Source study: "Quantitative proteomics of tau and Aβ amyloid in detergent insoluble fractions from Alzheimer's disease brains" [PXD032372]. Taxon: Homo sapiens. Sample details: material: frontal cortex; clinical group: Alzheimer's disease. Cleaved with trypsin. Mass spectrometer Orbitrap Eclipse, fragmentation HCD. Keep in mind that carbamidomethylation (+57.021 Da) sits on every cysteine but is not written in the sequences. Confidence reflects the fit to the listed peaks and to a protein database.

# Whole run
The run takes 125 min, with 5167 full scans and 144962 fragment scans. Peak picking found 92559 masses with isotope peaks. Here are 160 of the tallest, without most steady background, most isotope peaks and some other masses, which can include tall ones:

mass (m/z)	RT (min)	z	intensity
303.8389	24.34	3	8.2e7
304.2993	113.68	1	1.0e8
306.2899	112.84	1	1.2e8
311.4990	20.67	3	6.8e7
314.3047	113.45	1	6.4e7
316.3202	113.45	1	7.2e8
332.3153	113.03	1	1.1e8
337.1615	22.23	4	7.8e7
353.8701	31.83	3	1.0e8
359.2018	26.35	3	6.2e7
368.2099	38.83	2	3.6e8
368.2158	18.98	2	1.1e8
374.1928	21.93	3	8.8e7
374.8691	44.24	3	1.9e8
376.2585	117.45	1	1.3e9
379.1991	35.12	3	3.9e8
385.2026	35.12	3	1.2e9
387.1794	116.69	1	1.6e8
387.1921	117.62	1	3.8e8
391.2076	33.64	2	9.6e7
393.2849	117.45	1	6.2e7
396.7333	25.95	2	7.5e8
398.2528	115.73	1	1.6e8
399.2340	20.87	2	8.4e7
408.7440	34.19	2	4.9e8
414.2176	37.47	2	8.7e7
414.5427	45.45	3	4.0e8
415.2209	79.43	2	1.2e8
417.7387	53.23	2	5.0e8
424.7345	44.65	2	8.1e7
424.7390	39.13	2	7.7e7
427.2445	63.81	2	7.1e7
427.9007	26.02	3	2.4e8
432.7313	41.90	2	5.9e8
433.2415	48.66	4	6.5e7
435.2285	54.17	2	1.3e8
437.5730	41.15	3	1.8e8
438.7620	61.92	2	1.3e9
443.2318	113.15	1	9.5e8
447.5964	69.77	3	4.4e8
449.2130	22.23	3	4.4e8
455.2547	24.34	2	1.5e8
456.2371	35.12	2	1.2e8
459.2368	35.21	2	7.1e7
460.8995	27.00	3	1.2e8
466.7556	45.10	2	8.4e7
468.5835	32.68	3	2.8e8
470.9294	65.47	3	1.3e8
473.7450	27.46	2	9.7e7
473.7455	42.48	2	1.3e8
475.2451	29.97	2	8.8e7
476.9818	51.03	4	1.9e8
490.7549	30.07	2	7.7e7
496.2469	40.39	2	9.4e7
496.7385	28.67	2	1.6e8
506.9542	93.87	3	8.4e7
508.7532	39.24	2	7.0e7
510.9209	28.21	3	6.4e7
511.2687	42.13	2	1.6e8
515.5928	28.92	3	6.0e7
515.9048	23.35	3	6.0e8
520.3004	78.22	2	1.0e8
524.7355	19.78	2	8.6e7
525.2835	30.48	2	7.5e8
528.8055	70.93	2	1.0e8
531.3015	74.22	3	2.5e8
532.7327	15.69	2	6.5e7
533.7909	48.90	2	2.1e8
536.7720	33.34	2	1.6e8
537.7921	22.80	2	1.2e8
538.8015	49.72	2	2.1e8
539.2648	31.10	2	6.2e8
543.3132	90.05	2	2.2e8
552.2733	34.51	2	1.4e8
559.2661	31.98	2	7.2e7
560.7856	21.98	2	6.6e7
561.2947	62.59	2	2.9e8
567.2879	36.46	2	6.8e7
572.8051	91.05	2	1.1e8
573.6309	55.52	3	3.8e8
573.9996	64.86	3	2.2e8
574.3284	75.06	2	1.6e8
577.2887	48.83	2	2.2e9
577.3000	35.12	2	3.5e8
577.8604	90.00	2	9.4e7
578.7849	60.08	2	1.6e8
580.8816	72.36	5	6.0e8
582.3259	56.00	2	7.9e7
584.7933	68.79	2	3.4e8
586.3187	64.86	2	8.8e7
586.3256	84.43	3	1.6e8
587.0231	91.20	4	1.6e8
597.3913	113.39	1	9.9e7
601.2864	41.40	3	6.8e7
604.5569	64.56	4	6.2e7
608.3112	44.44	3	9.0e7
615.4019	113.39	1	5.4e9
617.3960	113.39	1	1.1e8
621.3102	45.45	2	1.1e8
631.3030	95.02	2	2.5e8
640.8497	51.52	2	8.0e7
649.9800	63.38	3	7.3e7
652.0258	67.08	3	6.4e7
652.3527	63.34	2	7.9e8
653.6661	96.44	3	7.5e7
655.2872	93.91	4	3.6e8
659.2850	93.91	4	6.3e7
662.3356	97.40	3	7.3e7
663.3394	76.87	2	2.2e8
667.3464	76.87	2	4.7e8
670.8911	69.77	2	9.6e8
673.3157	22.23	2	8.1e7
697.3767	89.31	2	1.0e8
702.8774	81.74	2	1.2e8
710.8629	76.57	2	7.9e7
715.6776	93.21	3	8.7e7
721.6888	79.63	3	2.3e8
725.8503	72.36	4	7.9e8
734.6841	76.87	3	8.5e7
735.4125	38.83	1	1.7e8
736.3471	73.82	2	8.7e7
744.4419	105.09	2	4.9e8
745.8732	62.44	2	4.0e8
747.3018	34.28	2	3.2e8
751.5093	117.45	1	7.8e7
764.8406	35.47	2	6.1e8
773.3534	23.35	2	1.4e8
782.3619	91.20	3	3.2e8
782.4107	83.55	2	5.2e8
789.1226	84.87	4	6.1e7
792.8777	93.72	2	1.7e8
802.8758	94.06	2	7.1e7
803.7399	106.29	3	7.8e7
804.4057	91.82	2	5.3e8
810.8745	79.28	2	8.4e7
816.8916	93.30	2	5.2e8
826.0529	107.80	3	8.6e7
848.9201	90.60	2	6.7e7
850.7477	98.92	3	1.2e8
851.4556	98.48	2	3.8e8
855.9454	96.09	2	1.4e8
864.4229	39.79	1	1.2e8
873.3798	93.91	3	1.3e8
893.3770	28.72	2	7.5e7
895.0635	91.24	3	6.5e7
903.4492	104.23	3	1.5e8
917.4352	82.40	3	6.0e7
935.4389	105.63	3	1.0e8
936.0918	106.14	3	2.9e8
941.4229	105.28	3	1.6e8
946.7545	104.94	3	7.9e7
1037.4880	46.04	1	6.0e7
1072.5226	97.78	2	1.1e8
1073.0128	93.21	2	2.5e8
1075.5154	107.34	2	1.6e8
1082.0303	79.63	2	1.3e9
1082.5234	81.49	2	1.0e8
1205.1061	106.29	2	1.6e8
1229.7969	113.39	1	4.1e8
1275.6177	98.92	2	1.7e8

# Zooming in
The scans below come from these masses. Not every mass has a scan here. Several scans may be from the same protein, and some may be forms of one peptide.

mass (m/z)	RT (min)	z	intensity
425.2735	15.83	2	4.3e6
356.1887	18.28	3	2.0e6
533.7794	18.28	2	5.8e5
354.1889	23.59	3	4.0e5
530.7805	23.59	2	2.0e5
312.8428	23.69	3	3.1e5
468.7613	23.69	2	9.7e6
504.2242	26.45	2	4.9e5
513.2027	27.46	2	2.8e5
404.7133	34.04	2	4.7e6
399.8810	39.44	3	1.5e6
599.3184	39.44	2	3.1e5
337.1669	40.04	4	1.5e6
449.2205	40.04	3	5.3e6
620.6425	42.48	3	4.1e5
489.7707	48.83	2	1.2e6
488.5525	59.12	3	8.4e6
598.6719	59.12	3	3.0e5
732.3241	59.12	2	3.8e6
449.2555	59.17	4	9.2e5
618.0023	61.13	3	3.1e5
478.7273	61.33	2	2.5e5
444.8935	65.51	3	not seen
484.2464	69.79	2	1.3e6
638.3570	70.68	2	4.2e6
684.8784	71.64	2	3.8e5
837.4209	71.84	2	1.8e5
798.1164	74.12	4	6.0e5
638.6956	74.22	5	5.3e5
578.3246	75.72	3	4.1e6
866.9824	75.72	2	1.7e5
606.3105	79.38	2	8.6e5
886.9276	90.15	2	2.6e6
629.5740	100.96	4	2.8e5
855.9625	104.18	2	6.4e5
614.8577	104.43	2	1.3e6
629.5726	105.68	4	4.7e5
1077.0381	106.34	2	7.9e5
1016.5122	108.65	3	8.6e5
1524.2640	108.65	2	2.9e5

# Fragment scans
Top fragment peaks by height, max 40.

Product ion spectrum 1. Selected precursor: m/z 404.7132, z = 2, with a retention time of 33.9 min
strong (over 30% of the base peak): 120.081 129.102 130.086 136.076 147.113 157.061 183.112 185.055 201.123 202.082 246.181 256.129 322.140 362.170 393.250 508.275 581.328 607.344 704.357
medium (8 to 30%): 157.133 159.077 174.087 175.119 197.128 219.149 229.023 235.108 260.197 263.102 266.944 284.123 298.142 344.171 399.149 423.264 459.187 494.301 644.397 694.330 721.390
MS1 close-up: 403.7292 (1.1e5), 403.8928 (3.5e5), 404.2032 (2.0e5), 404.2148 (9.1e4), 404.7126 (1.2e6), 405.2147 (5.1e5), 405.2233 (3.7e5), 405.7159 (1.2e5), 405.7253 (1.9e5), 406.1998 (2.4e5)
Ions assigned:
y1: 147.113
y2: 246.181
y3: 393.250
y4: 508.275
y5: 607.344
y6: 721.390
b2: 202.082
y1-H2O: 129.102
y1-NH3: 130.086
y6-NH3: 704.357
b2-NH3: 185.055
b3-NH3: 284.123
b4-NH3: 399.149
a2: 174.087
int(DF-CO): 235.108
int(DF): 263.102
int(VDF): 362.170
Imm-F: 120.081
First choice: SNVDFVK
Probability correct: 99%
From: Heat shock 70 kDa protein 12A (HSPA12A, O43301)

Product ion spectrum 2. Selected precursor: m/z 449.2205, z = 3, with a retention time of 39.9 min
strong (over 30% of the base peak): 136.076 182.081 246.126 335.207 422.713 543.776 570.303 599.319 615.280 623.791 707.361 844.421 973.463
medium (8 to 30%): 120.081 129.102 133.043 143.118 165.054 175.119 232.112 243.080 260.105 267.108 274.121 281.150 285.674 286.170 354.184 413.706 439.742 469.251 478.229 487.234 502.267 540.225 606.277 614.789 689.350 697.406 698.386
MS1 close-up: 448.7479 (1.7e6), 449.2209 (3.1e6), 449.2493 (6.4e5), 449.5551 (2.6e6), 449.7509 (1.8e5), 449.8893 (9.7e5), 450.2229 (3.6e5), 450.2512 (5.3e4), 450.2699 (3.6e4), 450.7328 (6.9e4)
Ions assigned:
y1: 175.119
y3: 469.251
y4: 570.303
y5: 707.361
y5++: 354.184
y6: 844.421
y6++: 422.713
y7: 973.463
y7++: 487.234
y8++: 543.776
y9++: 623.791
b2: 260.105
y5-H2O: 689.350
y6-H2O++: 413.706
y7-H2O++: 478.229
y9-H2O++: 614.789
y9-NH3++: 615.280
a2: 232.112
int(CI-CO): 246.126
int(EH): 267.108
int(CI): 274.121
int(CIEH): 540.225
Imm-F: 120.081
Imm-C(cam): 133.043
First choice: VCIEHHTFFR
Probability correct: 99%
From: Band 4.1-like protein 1 (EPB41L1, Q9H4G0)

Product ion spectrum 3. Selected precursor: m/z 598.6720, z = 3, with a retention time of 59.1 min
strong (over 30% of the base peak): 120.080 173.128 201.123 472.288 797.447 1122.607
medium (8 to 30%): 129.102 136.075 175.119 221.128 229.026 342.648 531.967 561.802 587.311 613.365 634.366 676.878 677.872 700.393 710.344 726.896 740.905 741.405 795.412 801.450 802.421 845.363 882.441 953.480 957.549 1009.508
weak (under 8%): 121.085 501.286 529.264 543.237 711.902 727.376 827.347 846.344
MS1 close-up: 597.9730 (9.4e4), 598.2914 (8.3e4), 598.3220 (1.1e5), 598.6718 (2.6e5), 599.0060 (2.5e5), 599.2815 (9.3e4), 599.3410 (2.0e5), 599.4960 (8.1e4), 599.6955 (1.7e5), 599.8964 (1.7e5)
Ions assigned:
y1: 175.119
y4: 472.288
y5: 587.311
y6: 700.393
y11++: 676.878
y12++: 740.905
y13++: 797.447
y13+++: 531.967
b2: 201.123
b8: 957.549
b14-H2O++: 801.450
a2: 173.128
Imm-Y: 136.075
y12++ iso1: 741.405
First choice: TVLQYRPVHIDPISR
Probability correct: 99%
From: RNA-binding protein 12B (RBM12B, Q8IXT5)

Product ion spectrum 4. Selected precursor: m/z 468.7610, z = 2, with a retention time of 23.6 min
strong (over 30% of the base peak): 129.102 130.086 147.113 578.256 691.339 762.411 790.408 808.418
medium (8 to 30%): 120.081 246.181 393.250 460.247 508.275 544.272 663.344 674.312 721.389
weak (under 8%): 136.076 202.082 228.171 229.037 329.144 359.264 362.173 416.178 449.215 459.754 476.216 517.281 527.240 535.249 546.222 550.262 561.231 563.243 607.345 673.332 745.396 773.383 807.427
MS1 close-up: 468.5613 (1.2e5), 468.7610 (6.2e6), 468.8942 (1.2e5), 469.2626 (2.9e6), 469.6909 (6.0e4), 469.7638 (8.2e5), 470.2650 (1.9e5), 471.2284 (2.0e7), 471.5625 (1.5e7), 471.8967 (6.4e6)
Compared with scan 1, this peptide measures about 128.10 Da heavier. Recurring here: scan 1's y1, y2, y3, y4, y5 and y6.
Ions assigned:
y1: 147.113
y2: 246.181
y3: 393.250
y4: 508.275
y5: 607.345
y6: 721.389
y7: 808.418
b5: 544.272
b6: 691.339
b7: 790.408
y1-H2O: 129.102
y1-NH3: 130.086
y2-H2O: 228.171
b5-NH3: 527.240
b6-H2O: 673.332
b6-NH3: 674.312
b7-NH3: 773.383
a6: 663.344
a7: 762.411
precursor-H2O++: 459.754
precursor-NH3++: 460.247
int(SN): 202.082
int(NVD): 329.144
int(VDF): 362.173
int(SNVD): 416.178
int(NVDF): 476.216
Imm-F: 120.081
First choice: KSNVDFVK
Probability correct: 99%
From: Heat shock 70 kDa protein 12A (HSPA12A, O43301)

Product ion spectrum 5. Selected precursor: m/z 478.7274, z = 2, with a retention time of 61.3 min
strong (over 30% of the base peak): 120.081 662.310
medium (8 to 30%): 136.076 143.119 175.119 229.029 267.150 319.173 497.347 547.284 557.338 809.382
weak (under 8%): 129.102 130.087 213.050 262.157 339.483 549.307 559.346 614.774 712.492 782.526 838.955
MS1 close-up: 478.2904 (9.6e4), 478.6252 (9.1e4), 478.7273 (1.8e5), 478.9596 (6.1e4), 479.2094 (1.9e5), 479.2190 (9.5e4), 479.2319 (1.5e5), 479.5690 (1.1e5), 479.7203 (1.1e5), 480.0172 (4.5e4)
Ions assigned:
y1: 175.119
y3: 319.173
y5: 547.284
y6: 662.310
y7: 809.382
a2: 267.150
Imm-F: 120.081
First choice: FFDIDSGR
Probability correct: 99%
From: Plasma membrane calcium-transporting ATPase 1 (ATP2B1, P20020) (or a close relative)

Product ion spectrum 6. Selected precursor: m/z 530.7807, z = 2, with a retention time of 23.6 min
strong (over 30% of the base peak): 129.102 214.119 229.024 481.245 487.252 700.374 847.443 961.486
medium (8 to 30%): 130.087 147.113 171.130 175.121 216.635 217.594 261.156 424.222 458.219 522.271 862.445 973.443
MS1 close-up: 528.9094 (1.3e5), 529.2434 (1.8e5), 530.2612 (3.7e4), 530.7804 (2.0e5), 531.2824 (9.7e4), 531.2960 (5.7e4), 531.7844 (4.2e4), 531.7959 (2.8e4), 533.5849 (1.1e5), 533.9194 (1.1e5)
Ions assigned:
y1: 147.113
y3: 261.156
y5: 487.252
y7: 700.374
y8: 847.443
y8++: 424.222
y9: 961.486
y9++: 481.245
b2: 214.119
y1-H2O: 129.102
y1-NH3: 130.087
precursor-NH3++: 522.271
First choice: VNFGRPEGGK
Probability correct: 99%
From: RNA-binding protein 12B (RBM12B, Q8IXT5)

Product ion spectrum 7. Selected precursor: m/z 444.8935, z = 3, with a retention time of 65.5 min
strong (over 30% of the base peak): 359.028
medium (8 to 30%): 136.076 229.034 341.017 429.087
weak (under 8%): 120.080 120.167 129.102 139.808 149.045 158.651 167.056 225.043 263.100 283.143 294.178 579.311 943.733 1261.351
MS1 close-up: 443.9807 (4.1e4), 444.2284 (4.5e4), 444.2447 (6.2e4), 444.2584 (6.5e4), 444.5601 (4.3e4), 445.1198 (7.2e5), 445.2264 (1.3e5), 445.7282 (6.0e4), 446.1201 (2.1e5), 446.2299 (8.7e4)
Ions assigned: none
First choice: unassigned

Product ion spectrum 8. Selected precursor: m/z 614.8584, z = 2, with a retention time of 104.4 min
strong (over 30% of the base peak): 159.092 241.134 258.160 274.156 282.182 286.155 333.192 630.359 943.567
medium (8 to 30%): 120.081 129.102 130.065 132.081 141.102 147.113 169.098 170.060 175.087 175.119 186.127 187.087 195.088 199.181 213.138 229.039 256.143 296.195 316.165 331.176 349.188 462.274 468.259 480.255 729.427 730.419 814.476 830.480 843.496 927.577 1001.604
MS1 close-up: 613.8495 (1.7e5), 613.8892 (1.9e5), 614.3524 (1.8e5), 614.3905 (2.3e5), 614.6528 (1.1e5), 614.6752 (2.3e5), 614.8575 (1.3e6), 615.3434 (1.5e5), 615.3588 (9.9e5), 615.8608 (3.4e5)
Ions assigned:
y1: 147.113
y2: 349.188
y3: 462.274
y5: 630.359
y6: 729.427
y7: 830.480
y8: 943.567
b2: 286.155
y1-H2O: 129.102
y2-H2O: 331.176
a2: 258.160
int(PA-CO): 141.102
int(PA): 169.098
int(PAI): 282.182
int(IW(ox)): 316.165
Imm-W: 159.092
First choice: WVITVPAIW(ox)K
Probability correct: 65%
Other possibilities: WVLTVPAIW(ox)K - 10%
I/L variants: identical fragment masses.
From: Heat shock 70 kDa protein 12A (HSPA12A, O43301) (or a close relative), if the peptide is right

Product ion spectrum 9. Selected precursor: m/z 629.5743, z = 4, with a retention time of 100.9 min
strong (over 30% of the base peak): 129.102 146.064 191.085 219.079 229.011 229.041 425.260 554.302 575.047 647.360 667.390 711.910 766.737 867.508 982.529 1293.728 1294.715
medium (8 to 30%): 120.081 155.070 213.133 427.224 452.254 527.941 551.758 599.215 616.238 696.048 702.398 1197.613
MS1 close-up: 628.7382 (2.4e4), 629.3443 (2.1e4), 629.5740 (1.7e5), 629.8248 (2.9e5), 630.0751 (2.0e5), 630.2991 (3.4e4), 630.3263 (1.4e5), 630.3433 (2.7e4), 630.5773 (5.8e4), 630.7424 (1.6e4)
Ions assigned:
y3: 425.260
y3++: 213.133
y4: 554.302
y5: 667.390
y7: 867.508
y8: 982.529
y11++: 647.360
b2: 219.079
y12-H2O++: 702.398
a2: 191.085
int(PDAM(ox)NA): 616.238
Imm-F: 120.081
First choice: MSPDAM(ox)NALFKPTIDSIIEHLR
Probability correct: 85%
From: Heat shock 70 kDa protein 12A (HSPA12A, O43301)

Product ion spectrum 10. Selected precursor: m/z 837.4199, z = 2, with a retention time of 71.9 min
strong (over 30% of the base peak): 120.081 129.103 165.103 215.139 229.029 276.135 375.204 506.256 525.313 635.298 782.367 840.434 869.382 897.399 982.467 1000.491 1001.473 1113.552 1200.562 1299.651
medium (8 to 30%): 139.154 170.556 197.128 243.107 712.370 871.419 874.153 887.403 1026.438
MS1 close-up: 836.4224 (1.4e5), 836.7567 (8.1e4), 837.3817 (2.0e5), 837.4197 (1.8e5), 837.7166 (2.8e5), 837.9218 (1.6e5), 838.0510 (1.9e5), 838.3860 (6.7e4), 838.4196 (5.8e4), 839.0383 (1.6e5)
Ions assigned:
y5: 525.313
y8: 840.434
y10: 1113.552
y11: 1200.562
y12: 1299.651
b2: 276.135
b3: 375.204
Imm-F: 120.081
First choice: FQVVSCIEGEPGPVR
Probability correct: 90%
From: Katanin p80 WD40 repeat-containing subunit B1 (KATNB1, Q9BVA0)
Looks chimeric with: EIETYHNLLEGGQEDFESSGAGK, charge 3, m/z 837.38; its peaks: y6 506.256, y7 635.298, y8 782.367, y9 897.399, y10 1026.438

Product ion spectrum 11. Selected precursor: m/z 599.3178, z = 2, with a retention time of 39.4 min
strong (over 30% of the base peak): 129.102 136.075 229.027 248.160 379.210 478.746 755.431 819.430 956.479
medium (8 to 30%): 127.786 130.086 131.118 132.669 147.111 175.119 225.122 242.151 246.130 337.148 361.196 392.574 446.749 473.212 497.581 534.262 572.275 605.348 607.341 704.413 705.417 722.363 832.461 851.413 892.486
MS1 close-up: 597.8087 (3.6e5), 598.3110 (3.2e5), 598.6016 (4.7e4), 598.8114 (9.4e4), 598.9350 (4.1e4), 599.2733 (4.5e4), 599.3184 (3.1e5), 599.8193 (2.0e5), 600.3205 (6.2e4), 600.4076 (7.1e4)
Ions assigned:
y1: 147.111
y2: 248.160
y5: 607.341
y6: 722.363
y7: 819.430
y8: 956.479
y8++: 478.746
b2: 242.151
b3: 379.210
b7: 851.413
y1-H2O: 129.102
y1-NH3: 130.086
y7-CH4SO: 755.431
y8-CH4SO: 892.486
y8-CH4SO++: 446.749
y9-NH3++: 534.262
b2-NH3: 225.122
b3-H2O: 361.196
int(PDM(ox)LV): 572.275
First choice: LQHPDM(ox)LVTK
Probability correct: 99%
From: Band 4.1-like protein 1 (EPB41L1, Q9H4G0)

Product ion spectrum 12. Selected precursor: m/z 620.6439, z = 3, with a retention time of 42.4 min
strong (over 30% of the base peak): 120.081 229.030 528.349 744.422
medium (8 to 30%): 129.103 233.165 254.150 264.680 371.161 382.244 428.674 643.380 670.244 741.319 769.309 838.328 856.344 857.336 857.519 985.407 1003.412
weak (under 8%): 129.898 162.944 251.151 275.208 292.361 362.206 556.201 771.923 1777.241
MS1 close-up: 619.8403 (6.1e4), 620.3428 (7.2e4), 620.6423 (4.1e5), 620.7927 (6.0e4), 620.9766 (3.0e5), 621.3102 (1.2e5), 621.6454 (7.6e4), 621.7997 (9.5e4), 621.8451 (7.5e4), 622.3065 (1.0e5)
Ions assigned:
y2: 275.208
y5: 528.349
y5++: 264.680
y6: 643.380
y7: 744.422
y8: 857.519
b5: 556.201
b6: 670.244
b7: 769.309
b8: 856.344
b8++: 428.674
b9: 1003.412
y1-H2O: 129.103
b8-H2O: 838.328
b9-H2O: 985.407
a7: 741.319
int(PGV): 254.150
int(FIT): 362.206
int(PGVK): 382.244
Imm-F: 120.081
First choice: SSEHDNVSFITDPGVKK
Probability correct: 99%
From: Heat shock 70 kDa protein 12A (HSPA12A, O43301)

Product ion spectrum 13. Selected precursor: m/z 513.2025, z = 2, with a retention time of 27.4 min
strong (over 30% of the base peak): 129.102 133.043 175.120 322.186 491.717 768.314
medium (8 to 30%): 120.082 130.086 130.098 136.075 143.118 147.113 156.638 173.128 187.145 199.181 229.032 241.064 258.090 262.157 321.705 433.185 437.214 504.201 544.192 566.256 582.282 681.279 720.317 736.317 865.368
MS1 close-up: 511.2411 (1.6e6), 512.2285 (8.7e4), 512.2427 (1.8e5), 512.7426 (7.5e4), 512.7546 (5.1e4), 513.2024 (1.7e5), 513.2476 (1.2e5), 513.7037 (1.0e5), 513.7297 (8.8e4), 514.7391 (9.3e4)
Ions assigned:
y1: 175.120
y2: 322.186
y3: 437.214
y4: 566.256
y5: 681.279
y6: 768.314
y7: 865.368
y7++: 433.185
b2: 258.090
a1: 133.043
precursor-H2O++: 504.201
Imm-F: 120.082
First choice: CPSDEDFR
Probability correct: 99%
From: RNA-binding protein 12B (RBM12B, Q8IXT5)

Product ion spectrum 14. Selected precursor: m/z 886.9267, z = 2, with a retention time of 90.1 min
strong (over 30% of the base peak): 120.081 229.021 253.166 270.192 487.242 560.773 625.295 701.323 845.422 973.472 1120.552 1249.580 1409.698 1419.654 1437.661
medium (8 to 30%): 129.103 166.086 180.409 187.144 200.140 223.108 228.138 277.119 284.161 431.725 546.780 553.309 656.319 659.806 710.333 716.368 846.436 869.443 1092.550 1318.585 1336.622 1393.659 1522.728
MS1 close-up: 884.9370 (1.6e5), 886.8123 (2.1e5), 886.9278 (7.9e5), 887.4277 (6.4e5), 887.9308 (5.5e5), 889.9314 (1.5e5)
Ions assigned:
y1: 166.086
y2: 223.108
b2: 270.192
b5: 553.309
b6: 716.368
b7: 845.422
b8: 973.472
b8++: 487.242
b9: 1120.552
b9++: 560.773
b10: 1249.580
b10++: 625.295
b11: 1336.622
b12: 1437.661
b2-NH3: 253.166
b11-H2O++: 659.806
b12-H2O: 1419.654
b12-H2O++: 710.333
a9: 1092.550
int(FE): 277.119
Imm-F: 120.081
First choice: IRPGEYEQFESTIGF
Probability correct: 99%
From: Band 4.1-like protein 1 (EPB41L1, Q9H4G0)

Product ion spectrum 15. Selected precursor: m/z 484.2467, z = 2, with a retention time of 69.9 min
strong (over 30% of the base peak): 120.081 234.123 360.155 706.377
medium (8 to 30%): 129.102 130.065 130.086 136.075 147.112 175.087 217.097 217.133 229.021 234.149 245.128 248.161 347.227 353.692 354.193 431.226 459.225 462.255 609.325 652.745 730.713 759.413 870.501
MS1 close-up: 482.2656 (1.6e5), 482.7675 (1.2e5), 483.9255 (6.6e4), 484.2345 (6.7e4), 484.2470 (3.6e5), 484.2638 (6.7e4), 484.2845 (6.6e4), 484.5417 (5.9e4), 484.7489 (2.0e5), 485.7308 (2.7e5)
Ions assigned:
y1: 147.112
y2: 248.161
y3: 347.227
y4: 462.255
y5: 609.325
y6: 706.377
y6++: 353.692
y1-H2O: 129.102
y1-NH3: 130.086
a2: 234.123
int(FP-CO): 217.133
int(FP): 245.128
int(PFD): 360.155
int(PFDV): 459.225
Imm-F: 120.081
First choice: NFPFDVTK
Probability correct: 99%
From: RNA-binding protein 12B (RBM12B, Q8IXT5)

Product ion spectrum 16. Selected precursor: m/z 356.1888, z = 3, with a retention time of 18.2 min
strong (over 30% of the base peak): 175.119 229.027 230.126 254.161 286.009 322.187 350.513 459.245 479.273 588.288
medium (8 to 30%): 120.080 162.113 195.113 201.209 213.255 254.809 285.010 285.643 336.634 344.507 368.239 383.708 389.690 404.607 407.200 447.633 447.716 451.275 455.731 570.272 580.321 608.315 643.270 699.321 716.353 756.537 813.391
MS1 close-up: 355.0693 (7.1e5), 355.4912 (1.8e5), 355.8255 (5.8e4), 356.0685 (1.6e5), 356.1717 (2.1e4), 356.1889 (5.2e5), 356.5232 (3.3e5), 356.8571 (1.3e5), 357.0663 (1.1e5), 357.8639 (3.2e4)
Ions assigned:
y1: 175.119
y2: 322.187
y3: 459.245
y3++: 230.126
y4: 588.288
y5: 716.353
y6: 813.391
y6++: 407.200
y7++: 455.731
b2: 254.161
b4: 479.273
b5: 608.315
y4-H2O: 570.272
y4-H2O++: 285.643
y5-NH3: 699.321
a4: 451.275
a5: 580.321
precursor-NH3+++: 350.513
int(PP): 195.113
Imm-F: 120.080
First choice: RPPQEHFR
Probability correct: 99%
From: RNA-binding protein 12B (RBM12B, Q8IXT5)

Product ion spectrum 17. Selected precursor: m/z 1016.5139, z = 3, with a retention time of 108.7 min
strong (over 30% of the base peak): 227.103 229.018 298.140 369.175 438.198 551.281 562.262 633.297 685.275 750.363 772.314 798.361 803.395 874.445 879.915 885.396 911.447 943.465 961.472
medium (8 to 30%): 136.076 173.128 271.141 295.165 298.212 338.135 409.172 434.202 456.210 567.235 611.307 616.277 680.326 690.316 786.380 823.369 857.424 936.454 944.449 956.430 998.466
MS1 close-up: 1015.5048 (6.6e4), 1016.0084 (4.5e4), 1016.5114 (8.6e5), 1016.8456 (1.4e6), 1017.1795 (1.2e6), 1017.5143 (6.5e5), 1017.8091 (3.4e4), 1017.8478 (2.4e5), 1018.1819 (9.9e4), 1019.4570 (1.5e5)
Ions assigned:
y2: 295.165
y7: 750.363
b3: 271.141
b4: 434.202
b5: 562.262
b6: 633.297
b7: 690.316
b8: 803.395
b9: 874.445
b10: 961.472
b6-NH3: 616.277
b8-NH3: 786.380
b9-NH3: 857.424
b10-H2O: 943.465
b10-NH3: 944.449
int(PE): 227.103
int(PEA): 298.140
int(IIA): 298.212
int(PEAA): 369.175
int(PEAAS): 456.210
int(PENSEQ): 685.275
Imm-Y: 136.076
First choice: QAAYQAGLASPENSEQLIIALEPEAASIY
Probability correct: 90%
From: Heat shock 70 kDa protein 12A (HSPA12A, O43301)

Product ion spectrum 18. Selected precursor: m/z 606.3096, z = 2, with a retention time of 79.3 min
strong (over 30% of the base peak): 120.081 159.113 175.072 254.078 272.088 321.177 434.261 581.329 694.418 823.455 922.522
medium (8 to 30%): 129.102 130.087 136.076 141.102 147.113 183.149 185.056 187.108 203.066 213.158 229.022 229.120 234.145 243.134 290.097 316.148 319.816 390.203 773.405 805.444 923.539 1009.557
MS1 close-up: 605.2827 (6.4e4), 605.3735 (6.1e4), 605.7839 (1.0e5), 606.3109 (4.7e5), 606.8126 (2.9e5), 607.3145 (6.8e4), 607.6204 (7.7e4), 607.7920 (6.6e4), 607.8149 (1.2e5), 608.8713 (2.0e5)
Ions assigned:
y1: 147.113
y2: 234.145
y3: 321.177
y4: 434.261
y5: 581.329
y6: 694.418
y7: 823.455
y8: 922.522
y9: 1009.557
b2: 203.066
b3: 290.097
y1-H2O: 129.102
y1-NH3: 130.087
y7-H2O: 805.444
b2-H2O: 185.056
b3-H2O: 272.088
a2: 175.072
int(SV-CO): 159.113
int(SV): 187.108
int(VE): 229.120
int(EL): 243.134
int(SVE): 316.148
int(ELF): 390.203
Imm-F: 120.081
First choice: DSSVELFLSSK
Probability correct: 99%
From: RNA-binding protein 12B (RBM12B, Q8IXT5)

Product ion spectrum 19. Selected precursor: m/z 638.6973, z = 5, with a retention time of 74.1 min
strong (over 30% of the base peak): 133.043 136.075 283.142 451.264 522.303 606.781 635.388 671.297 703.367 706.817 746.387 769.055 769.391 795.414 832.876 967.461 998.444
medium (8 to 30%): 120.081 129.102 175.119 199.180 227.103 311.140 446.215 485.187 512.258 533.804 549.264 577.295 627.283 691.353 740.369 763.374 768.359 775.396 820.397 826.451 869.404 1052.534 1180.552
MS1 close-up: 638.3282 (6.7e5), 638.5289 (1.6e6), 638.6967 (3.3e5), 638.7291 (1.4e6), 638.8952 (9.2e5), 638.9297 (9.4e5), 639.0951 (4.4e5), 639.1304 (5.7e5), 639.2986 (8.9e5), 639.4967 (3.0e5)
Ions assigned:
y1: 175.119
y4: 512.258
y5: 627.283
y6: 740.369
y7: 869.404
y8: 998.444
y9++: 549.264
y10++: 606.781
y11++: 671.297
y12++: 706.817
y13++: 763.374
b11: 1180.552
b14++: 768.359
b15++: 832.876
int(PEEE): 485.187
First choice: EAGHGTQKEEIPEEELAEDVEEIDHAER
Probability correct: 90%
From: Plasma membrane calcium-transporting ATPase 1 (ATP2B1, P20020)
Looks chimeric with: NSKPVHTTILNPHIHLMGDESACIAYIR, charge 5, m/z 638.33; its peaks: y3 451.264, y4 522.303, y5 635.388, y6 795.414

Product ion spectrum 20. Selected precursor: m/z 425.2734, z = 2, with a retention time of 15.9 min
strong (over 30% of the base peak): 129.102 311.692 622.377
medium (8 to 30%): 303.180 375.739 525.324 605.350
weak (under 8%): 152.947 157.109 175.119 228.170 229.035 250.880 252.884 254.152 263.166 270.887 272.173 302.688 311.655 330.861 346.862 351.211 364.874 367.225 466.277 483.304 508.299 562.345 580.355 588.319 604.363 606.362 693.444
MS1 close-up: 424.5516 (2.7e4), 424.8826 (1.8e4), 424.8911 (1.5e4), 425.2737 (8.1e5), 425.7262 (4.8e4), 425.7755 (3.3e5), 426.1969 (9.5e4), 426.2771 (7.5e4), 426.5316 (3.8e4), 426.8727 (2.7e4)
Ions assigned:
y1: 175.119
y2: 272.173
y4: 525.324
y4++: 263.166
y5: 622.377
y5++: 311.692
y6++: 375.739
b2: 228.170
y1-H2O: 157.109
y4-NH3: 508.299
y5-NH3: 605.350
y5-NH3++: 303.180
y6-NH3++: 367.225
int(PPR): 351.211
First choice: VKPPRPR
Probability correct: 98%
From: Band 4.1-like protein 1 (EPB41L1, Q9H4G0)

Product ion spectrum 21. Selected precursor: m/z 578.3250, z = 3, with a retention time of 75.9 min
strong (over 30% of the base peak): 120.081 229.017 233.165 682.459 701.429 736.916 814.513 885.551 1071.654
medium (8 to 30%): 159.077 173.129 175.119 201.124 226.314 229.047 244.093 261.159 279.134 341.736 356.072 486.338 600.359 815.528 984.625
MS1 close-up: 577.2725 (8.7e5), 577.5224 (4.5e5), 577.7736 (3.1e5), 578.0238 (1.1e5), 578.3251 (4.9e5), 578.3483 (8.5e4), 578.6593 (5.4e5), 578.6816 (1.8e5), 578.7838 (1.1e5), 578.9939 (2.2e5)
Ions assigned:
y1: 175.119
y6: 701.429
y7: 814.513
y8: 885.551
y9: 984.625
y10: 1071.654
y11++: 600.359
b2: 261.159
a2: 233.165
int(SA): 159.077
int(IS-CO): 173.129
int(IS): 201.124
int(DQ): 244.093
Imm-F: 120.081
First choice: FISADQSVALGELVKR
Probability correct: 99%
From: Heat shock 70 kDa protein 12A (HSPA12A, O43301)

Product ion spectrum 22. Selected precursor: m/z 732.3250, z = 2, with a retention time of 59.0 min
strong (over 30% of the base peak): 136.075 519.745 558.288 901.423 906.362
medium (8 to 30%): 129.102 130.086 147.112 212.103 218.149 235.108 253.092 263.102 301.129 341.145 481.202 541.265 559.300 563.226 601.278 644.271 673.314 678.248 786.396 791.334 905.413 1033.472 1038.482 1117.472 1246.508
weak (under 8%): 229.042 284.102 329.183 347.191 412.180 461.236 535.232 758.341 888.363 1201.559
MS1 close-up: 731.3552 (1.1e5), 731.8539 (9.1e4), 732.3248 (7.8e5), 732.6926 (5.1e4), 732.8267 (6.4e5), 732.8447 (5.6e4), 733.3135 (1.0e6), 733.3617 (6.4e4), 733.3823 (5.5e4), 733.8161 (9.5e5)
Ions assigned:
y1: 147.112
y2: 218.149
y3: 347.191
y4: 461.236
y5: 558.288
y6: 673.314
y7: 786.396
y8: 901.423
y9: 1038.482
y9++: 519.745
y10++: 601.278
b2: 263.102
b4: 563.226
b5: 678.248
b6: 791.334
b7: 906.362
b10: 1246.508
y1-H2O: 129.102
y1-NH3: 130.086
y3-H2O: 329.183
y5-NH3: 541.265
a2: 235.108
a4: 535.232
int(PN): 212.103
int(HD): 253.092
int(YH): 301.129
int(PNE): 341.145
int(PNEA): 412.180
int(HDLD): 481.202
Imm-Y: 136.075
First choice: DFYHDLDPNEAK
Probability correct: 99%
From: Heat shock 70 kDa protein 12A (HSPA12A, O43301)

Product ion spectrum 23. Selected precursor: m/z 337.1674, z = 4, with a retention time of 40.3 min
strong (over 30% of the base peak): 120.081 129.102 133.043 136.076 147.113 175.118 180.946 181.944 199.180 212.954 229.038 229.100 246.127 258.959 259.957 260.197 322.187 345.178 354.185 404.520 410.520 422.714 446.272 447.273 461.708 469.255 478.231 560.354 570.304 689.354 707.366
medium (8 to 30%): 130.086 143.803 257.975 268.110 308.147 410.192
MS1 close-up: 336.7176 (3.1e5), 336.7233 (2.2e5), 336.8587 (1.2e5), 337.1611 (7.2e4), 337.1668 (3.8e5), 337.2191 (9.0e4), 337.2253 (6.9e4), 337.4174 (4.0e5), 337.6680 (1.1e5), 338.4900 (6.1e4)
The same neutral mass as scan 2, at another charge and at about the same time. The peaks in common include scan 2's y1, y3, y4, y5, y5++ and y6++.
Ions assigned:
y1: 175.118
y2: 322.187
y3: 469.255
y4: 570.304
y5: 707.366
y5++: 354.185
y6++: 422.714
y5-H2O: 689.354
y5-H2O++: 345.178
y7-H2O++: 478.231
Imm-F: 120.081
Imm-C(cam): 133.043
First choice: VCIEHHTFFR
Probability correct: 99%
From: Band 4.1-like protein 1 (EPB41L1, Q9H4G0)

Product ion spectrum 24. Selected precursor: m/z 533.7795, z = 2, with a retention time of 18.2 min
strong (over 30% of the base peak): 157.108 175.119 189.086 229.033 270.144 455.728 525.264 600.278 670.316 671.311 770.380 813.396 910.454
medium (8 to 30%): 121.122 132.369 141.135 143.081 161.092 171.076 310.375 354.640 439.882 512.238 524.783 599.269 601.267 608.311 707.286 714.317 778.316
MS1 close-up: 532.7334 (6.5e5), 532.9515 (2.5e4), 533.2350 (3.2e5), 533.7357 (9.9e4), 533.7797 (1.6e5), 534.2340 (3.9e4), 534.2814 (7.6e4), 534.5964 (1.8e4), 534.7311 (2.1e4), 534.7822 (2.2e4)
Same neutral mass as scan 16, at another charge and at about the same time. The peaks in common include scan 16's b5, y1, y6 and y7++.
Ions assigned:
y1: 175.119
y6: 813.396
y7: 910.454
y7++: 455.728
b5: 608.311
y1-H2O: 157.108
precursor-NH3++: 525.264
First choice: RPPQEHFR
Probability correct: 98%
From: RNA-binding protein 12B (RBM12B, Q8IXT5)

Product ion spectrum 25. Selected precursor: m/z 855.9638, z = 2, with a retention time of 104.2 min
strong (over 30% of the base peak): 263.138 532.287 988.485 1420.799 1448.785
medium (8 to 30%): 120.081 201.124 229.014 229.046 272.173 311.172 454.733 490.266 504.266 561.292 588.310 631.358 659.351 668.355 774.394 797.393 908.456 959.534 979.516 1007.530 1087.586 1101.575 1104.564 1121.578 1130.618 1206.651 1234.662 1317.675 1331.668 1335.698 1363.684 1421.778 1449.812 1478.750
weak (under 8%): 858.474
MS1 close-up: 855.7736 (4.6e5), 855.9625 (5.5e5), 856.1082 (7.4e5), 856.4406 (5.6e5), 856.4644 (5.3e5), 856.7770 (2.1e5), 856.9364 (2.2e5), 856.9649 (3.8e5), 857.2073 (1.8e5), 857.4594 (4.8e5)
Ions assigned:
y2: 263.138
b4: 311.172
b8: 797.393
b10: 1007.530
b10++: 504.266
b11: 1121.578
b11++: 561.292
b12: 1234.662
b13: 1335.698
b13++: 668.355
b14: 1448.785
b13-H2O: 1317.675
b13-H2O++: 659.351
a14: 1420.799
Imm-F: 120.081
First choice: AAAPDRTNPLNITLPF
Probability correct: 90%
From: Heat shock 70 kDa protein 12A (HSPA12A, O43301)

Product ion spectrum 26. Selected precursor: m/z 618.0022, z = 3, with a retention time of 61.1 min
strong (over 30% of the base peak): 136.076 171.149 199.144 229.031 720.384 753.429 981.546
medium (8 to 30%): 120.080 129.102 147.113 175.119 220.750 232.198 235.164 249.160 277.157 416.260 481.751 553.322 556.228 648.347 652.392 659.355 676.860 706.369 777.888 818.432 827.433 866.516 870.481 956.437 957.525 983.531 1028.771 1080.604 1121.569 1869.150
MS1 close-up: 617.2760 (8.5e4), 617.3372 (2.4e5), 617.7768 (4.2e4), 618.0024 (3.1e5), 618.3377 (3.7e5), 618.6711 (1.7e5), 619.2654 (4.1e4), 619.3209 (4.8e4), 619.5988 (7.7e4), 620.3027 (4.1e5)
Ions assigned:
y1: 175.119
y3: 416.260
y4: 553.322
y5: 652.392
y6: 753.429
y7: 866.516
y8: 981.546
y9: 1080.604
y12++: 648.347
y13++: 676.860
y14++: 720.384
y15++: 777.888
y16++: 827.433
b2: 199.144
y16-H2O++: 818.432
a2: 171.149
First choice: VVVDSGGGTVDLTVHQIR
Probability correct: 99%
From: Heat shock 70 kDa protein 12A (HSPA12A, O43301)

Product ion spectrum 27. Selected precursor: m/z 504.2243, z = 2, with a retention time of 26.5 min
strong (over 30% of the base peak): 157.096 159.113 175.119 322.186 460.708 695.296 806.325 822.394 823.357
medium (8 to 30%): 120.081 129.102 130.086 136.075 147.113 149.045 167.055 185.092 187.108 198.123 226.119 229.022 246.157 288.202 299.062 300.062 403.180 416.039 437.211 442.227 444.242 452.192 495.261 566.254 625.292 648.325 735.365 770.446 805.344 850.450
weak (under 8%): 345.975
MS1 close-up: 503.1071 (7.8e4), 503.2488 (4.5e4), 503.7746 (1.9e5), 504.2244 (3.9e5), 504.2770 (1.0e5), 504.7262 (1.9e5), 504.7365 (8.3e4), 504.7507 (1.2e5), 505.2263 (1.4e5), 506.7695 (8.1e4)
Ions assigned:
y1: 175.119
y2: 322.186
y3: 437.211
y4: 566.254
y5: 695.296
y6: 823.357
y7++: 460.708
b2: 185.092
y6-H2O: 805.344
y6-NH3: 806.325
y6-H2O++: 403.180
y7-NH3++: 452.192
a2: 157.096
int(PQ-CO): 198.123
int(PQ): 226.119
Imm-F: 120.081
First choice: SPQEEDFR
Probability correct: 99%
From: RNA-binding protein 12B (RBM12B, Q8IXT5)

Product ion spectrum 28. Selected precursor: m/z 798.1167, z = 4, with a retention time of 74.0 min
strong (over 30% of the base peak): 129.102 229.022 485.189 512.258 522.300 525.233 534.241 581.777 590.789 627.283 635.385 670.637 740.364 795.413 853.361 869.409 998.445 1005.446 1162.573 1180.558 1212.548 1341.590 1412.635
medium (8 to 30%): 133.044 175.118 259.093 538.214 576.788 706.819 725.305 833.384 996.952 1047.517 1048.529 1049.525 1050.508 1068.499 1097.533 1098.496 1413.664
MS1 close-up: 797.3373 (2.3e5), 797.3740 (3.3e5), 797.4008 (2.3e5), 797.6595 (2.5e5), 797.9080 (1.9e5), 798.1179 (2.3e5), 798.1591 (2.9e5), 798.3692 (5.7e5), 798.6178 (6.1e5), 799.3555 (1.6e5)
Same neutral mass as scan 19, in a different charge state and at about the same time. Shared peaks include that scan's b11, y1, y4, y5, y6, y7, y8 and y12++.
Ions assigned:
y1: 175.118
y4: 512.258
y5: 627.283
y6: 740.364
y7: 869.409
y8: 998.445
y9: 1097.533
y10: 1212.548
y11: 1341.590
y12: 1412.635
y12++: 706.819
y17++: 1005.446
y17+++: 670.637
b10++: 534.241
b11: 1180.558
b11++: 590.789
y17-NH3++: 996.952
b10-H2O++: 525.233
b11-H2O++: 581.777
int(EE): 259.093
int(PEEE): 485.189
First choice: EAGHGTQKEEIPEEELAEDVEEIDHAER
Probability correct: 90%
From: Plasma membrane calcium-transporting ATPase 1 (ATP2B1, P20020)

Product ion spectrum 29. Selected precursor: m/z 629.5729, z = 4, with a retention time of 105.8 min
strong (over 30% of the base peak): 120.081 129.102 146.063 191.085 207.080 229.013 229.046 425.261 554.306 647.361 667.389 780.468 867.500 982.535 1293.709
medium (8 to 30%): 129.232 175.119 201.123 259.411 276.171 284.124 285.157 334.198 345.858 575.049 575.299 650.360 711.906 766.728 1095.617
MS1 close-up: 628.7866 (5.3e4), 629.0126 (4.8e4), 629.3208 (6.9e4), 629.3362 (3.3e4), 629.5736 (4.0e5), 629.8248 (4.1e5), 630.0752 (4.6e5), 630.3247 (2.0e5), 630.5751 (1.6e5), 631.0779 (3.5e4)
Ions assigned:
y1: 175.119
y3: 425.261
y4: 554.306
y5: 667.389
y5++: 334.198
y6: 780.468
y7: 867.500
y8: 982.535
y9: 1095.617
y11: 1293.709
y11++: 647.361
y5-NH3: 650.360
a2: 191.085
int(SI): 201.123
int(FK): 276.171
int(PDA): 284.124
Imm-F: 120.081
First choice: MSPDAM(ox)NALFKPTIDSIIEHLR
Probability correct: 45%
Other possibilities: M(ox)SPDAMNALFKPTIDSIIEHLR - 45%
Same sequence; the site is what is uncertain.
From: Heat shock 70 kDa protein 12A (HSPA12A, O43301)

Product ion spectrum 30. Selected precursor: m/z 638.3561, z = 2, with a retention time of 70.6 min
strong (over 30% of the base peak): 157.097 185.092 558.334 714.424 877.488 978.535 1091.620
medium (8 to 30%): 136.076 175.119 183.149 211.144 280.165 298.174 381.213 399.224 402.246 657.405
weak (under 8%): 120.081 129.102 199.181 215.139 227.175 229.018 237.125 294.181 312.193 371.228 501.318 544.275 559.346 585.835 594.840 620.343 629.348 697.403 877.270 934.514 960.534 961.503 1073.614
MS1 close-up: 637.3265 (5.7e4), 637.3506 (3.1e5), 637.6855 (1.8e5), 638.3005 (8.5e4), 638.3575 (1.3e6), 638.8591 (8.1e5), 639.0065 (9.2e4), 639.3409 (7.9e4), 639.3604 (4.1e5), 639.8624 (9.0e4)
Ions assigned:
y1: 175.119
y3: 402.246
y4: 501.318
y5: 558.334
y6: 657.405
y7: 714.424
y8: 877.488
y9: 978.535
y10: 1091.620
y11++: 594.840
b2: 185.092
b3: 298.174
b4: 399.224
y7-NH3: 697.403
y9-H2O: 960.534
y9-NH3: 961.503
y10-H2O: 1073.614
y11-H2O++: 585.835
b3-H2O: 280.165
b4-H2O: 381.213
b5-H2O: 544.275
a2: 157.097
a4: 371.228
precursor-H2O++: 629.348
int(PL-CO): 183.149
int(PL): 211.144
int(LT): 215.139
int(PLT-H2O): 294.181
int(PLT): 312.193
Imm-Y: 136.076
First choice: SPLTYGVGVLNR
Probability correct: 99%
From: Heat shock 70 kDa protein 12A (HSPA12A, O43301) (or a close relative)

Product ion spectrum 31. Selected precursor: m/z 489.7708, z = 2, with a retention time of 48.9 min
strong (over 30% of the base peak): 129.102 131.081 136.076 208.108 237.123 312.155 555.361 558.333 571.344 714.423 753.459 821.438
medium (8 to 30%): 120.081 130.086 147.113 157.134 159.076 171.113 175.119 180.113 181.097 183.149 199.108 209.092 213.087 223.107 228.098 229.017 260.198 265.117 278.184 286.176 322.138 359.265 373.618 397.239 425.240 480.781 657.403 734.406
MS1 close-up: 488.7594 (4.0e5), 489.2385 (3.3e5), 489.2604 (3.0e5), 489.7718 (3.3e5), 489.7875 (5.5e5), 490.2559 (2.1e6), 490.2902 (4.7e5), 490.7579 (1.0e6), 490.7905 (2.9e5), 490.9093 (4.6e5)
Against scan 30, the neutral mass is about 297.17 Da lighter. The peaks in common include that scan's y1, y5, y6 and y7.
Ions assigned:
y1: 175.119
y5: 558.333
y6: 657.403
y7: 714.423
b2: 265.117
b3: 322.138
a2: 237.123
Imm-Y: 136.076
First choice: TYGVGVLNR
Probability correct: 98%
From: Heat shock 70 kDa protein 12A (HSPA12A, O43301) (or a close relative)

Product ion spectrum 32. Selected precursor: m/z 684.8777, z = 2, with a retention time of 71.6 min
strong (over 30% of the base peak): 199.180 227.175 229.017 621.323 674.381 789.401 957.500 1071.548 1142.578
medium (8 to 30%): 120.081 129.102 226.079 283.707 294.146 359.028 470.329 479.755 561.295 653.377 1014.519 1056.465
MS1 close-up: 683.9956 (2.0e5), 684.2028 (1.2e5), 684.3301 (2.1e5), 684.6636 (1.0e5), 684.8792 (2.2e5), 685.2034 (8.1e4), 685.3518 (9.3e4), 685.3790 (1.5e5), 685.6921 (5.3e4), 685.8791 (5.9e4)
Ions assigned:
y5: 561.295
y6: 674.381
y7: 789.401
y9: 957.500
y10: 1014.519
y11: 1071.548
y12: 1142.578
b2: 227.175
a2: 199.180
First choice: ILAGGPADLSGELR
Probability correct: 99%
From: Disks large homolog 4 (DLG4, P78352) (or a close relative)

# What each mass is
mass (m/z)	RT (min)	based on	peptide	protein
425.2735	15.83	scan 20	VKPPRPR	EPB41L1
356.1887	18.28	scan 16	RPPQEHFR	RBM12B
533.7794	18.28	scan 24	RPPQEHFR	RBM12B
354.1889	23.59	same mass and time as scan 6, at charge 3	VNFGRPEGGK	RBM12B
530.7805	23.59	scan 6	VNFGRPEGGK	RBM12B
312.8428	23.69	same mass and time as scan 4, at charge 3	KSNVDFVK	HSPA12A
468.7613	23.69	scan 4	KSNVDFVK	HSPA12A
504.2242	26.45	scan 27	SPQEEDFR	RBM12B
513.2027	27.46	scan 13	CPSDEDFR	RBM12B
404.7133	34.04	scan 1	SNVDFVK	HSPA12A
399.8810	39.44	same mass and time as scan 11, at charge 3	LQHPDM(ox)LVTK	EPB41L1
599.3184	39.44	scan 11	LQHPDM(ox)LVTK	EPB41L1
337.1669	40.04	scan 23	VCIEHHTFFR	EPB41L1
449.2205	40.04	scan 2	VCIEHHTFFR	EPB41L1
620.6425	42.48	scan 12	SSEHDNVSFITDPGVKK	HSPA12A
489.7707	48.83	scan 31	TYGVGVLNR	HSPA12A (or a close relative)
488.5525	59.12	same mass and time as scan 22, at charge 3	DFYHDLDPNEAK	HSPA12A
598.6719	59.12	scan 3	TVLQYRPVHIDPISR	RBM12B
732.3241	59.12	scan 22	DFYHDLDPNEAK	HSPA12A
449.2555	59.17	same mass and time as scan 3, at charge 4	TVLQYRPVHIDPISR	RBM12B
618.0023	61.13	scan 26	VVVDSGGGTVDLTVHQIR	HSPA12A
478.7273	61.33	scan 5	FFDIDSGR	ATP2B1 (or a close relative)
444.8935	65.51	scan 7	unassigned	-
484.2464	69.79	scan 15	NFPFDVTK	RBM12B
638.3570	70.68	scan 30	SPLTYGVGVLNR	HSPA12A (or a close relative)
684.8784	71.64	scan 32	ILAGGPADLSGELR	DLG4 (or a close relative)
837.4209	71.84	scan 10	FQVVSCIEGEPGPVR	KATNB1
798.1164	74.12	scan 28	EAGHGTQKEEIPEEELAEDVEEIDHAER	ATP2B1
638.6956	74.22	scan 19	EAGHGTQKEEIPEEELAEDVEEIDHAER	ATP2B1
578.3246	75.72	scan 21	FISADQSVALGELVKR	HSPA12A
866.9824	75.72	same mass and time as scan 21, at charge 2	FISADQSVALGELVKR	HSPA12A
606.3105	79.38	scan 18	DSSVELFLSSK	RBM12B
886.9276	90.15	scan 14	IRPGEYEQFESTIGF	EPB41L1
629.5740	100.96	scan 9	MSPDAM(ox)NALFKPTIDSIIEHLR	HSPA12A
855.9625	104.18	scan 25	AAAPDRTNPLNITLPF	HSPA12A
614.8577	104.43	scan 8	WVITVPAIW(ox)K (uncertain)	HSPA12A (or a close relative), if the peptide is right
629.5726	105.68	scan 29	MSPDAM(ox)NALFKPTIDSIIEHLR (site uncertain)	HSPA12A
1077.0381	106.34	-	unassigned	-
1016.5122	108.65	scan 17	QAAYQAGLASPENSEQLIIALEPEAASIY	HSPA12A
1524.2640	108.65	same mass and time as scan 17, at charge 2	QAAYQAGLASPENSEQLIIALEPEAASIY	HSPA12A

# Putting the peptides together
- Scans 1, 4, 9, 12, 17, 21, 22, 25, 26, 29, 30 and 31: 11 peptides of Heat shock 70 kDa protein 12A (HSPA12A, O43301). These scans cover residues 120-131, 217-245, 312-329, 392-407, 427-434, 443-464, 533-544, 571-586 and 604-620 of its 675 residues. 2 of the peptides could also come from a close relative. Scan 8 may belong here too.
- Scans 2, 11, 14, 20 and 23: 4 peptides of Band 4.1-like protein 1 (EPB41L1, Q9H4G0). These scans cover residues 338-352, 366-375, 568-574 and 851-860 of its 881 residues.
- Scans 3, 6, 13, 15, 16, 18, 24 and 27: 7 peptides of RNA-binding protein 12B (RBM12B, Q8IXT5). These scans cover residues 66-76, 346-360, 406-413, 725-732, 829-844 and 886-895 of its 1001 residues.
- Scans 5, 19 and 28: 2 peptides of Plasma membrane calcium-transporting ATPase 1 (ATP2B1, P20020). These scans cover residues 953-960 and 1071-1098 of its 1220 residues. 1 of the peptides could also come from a close relative.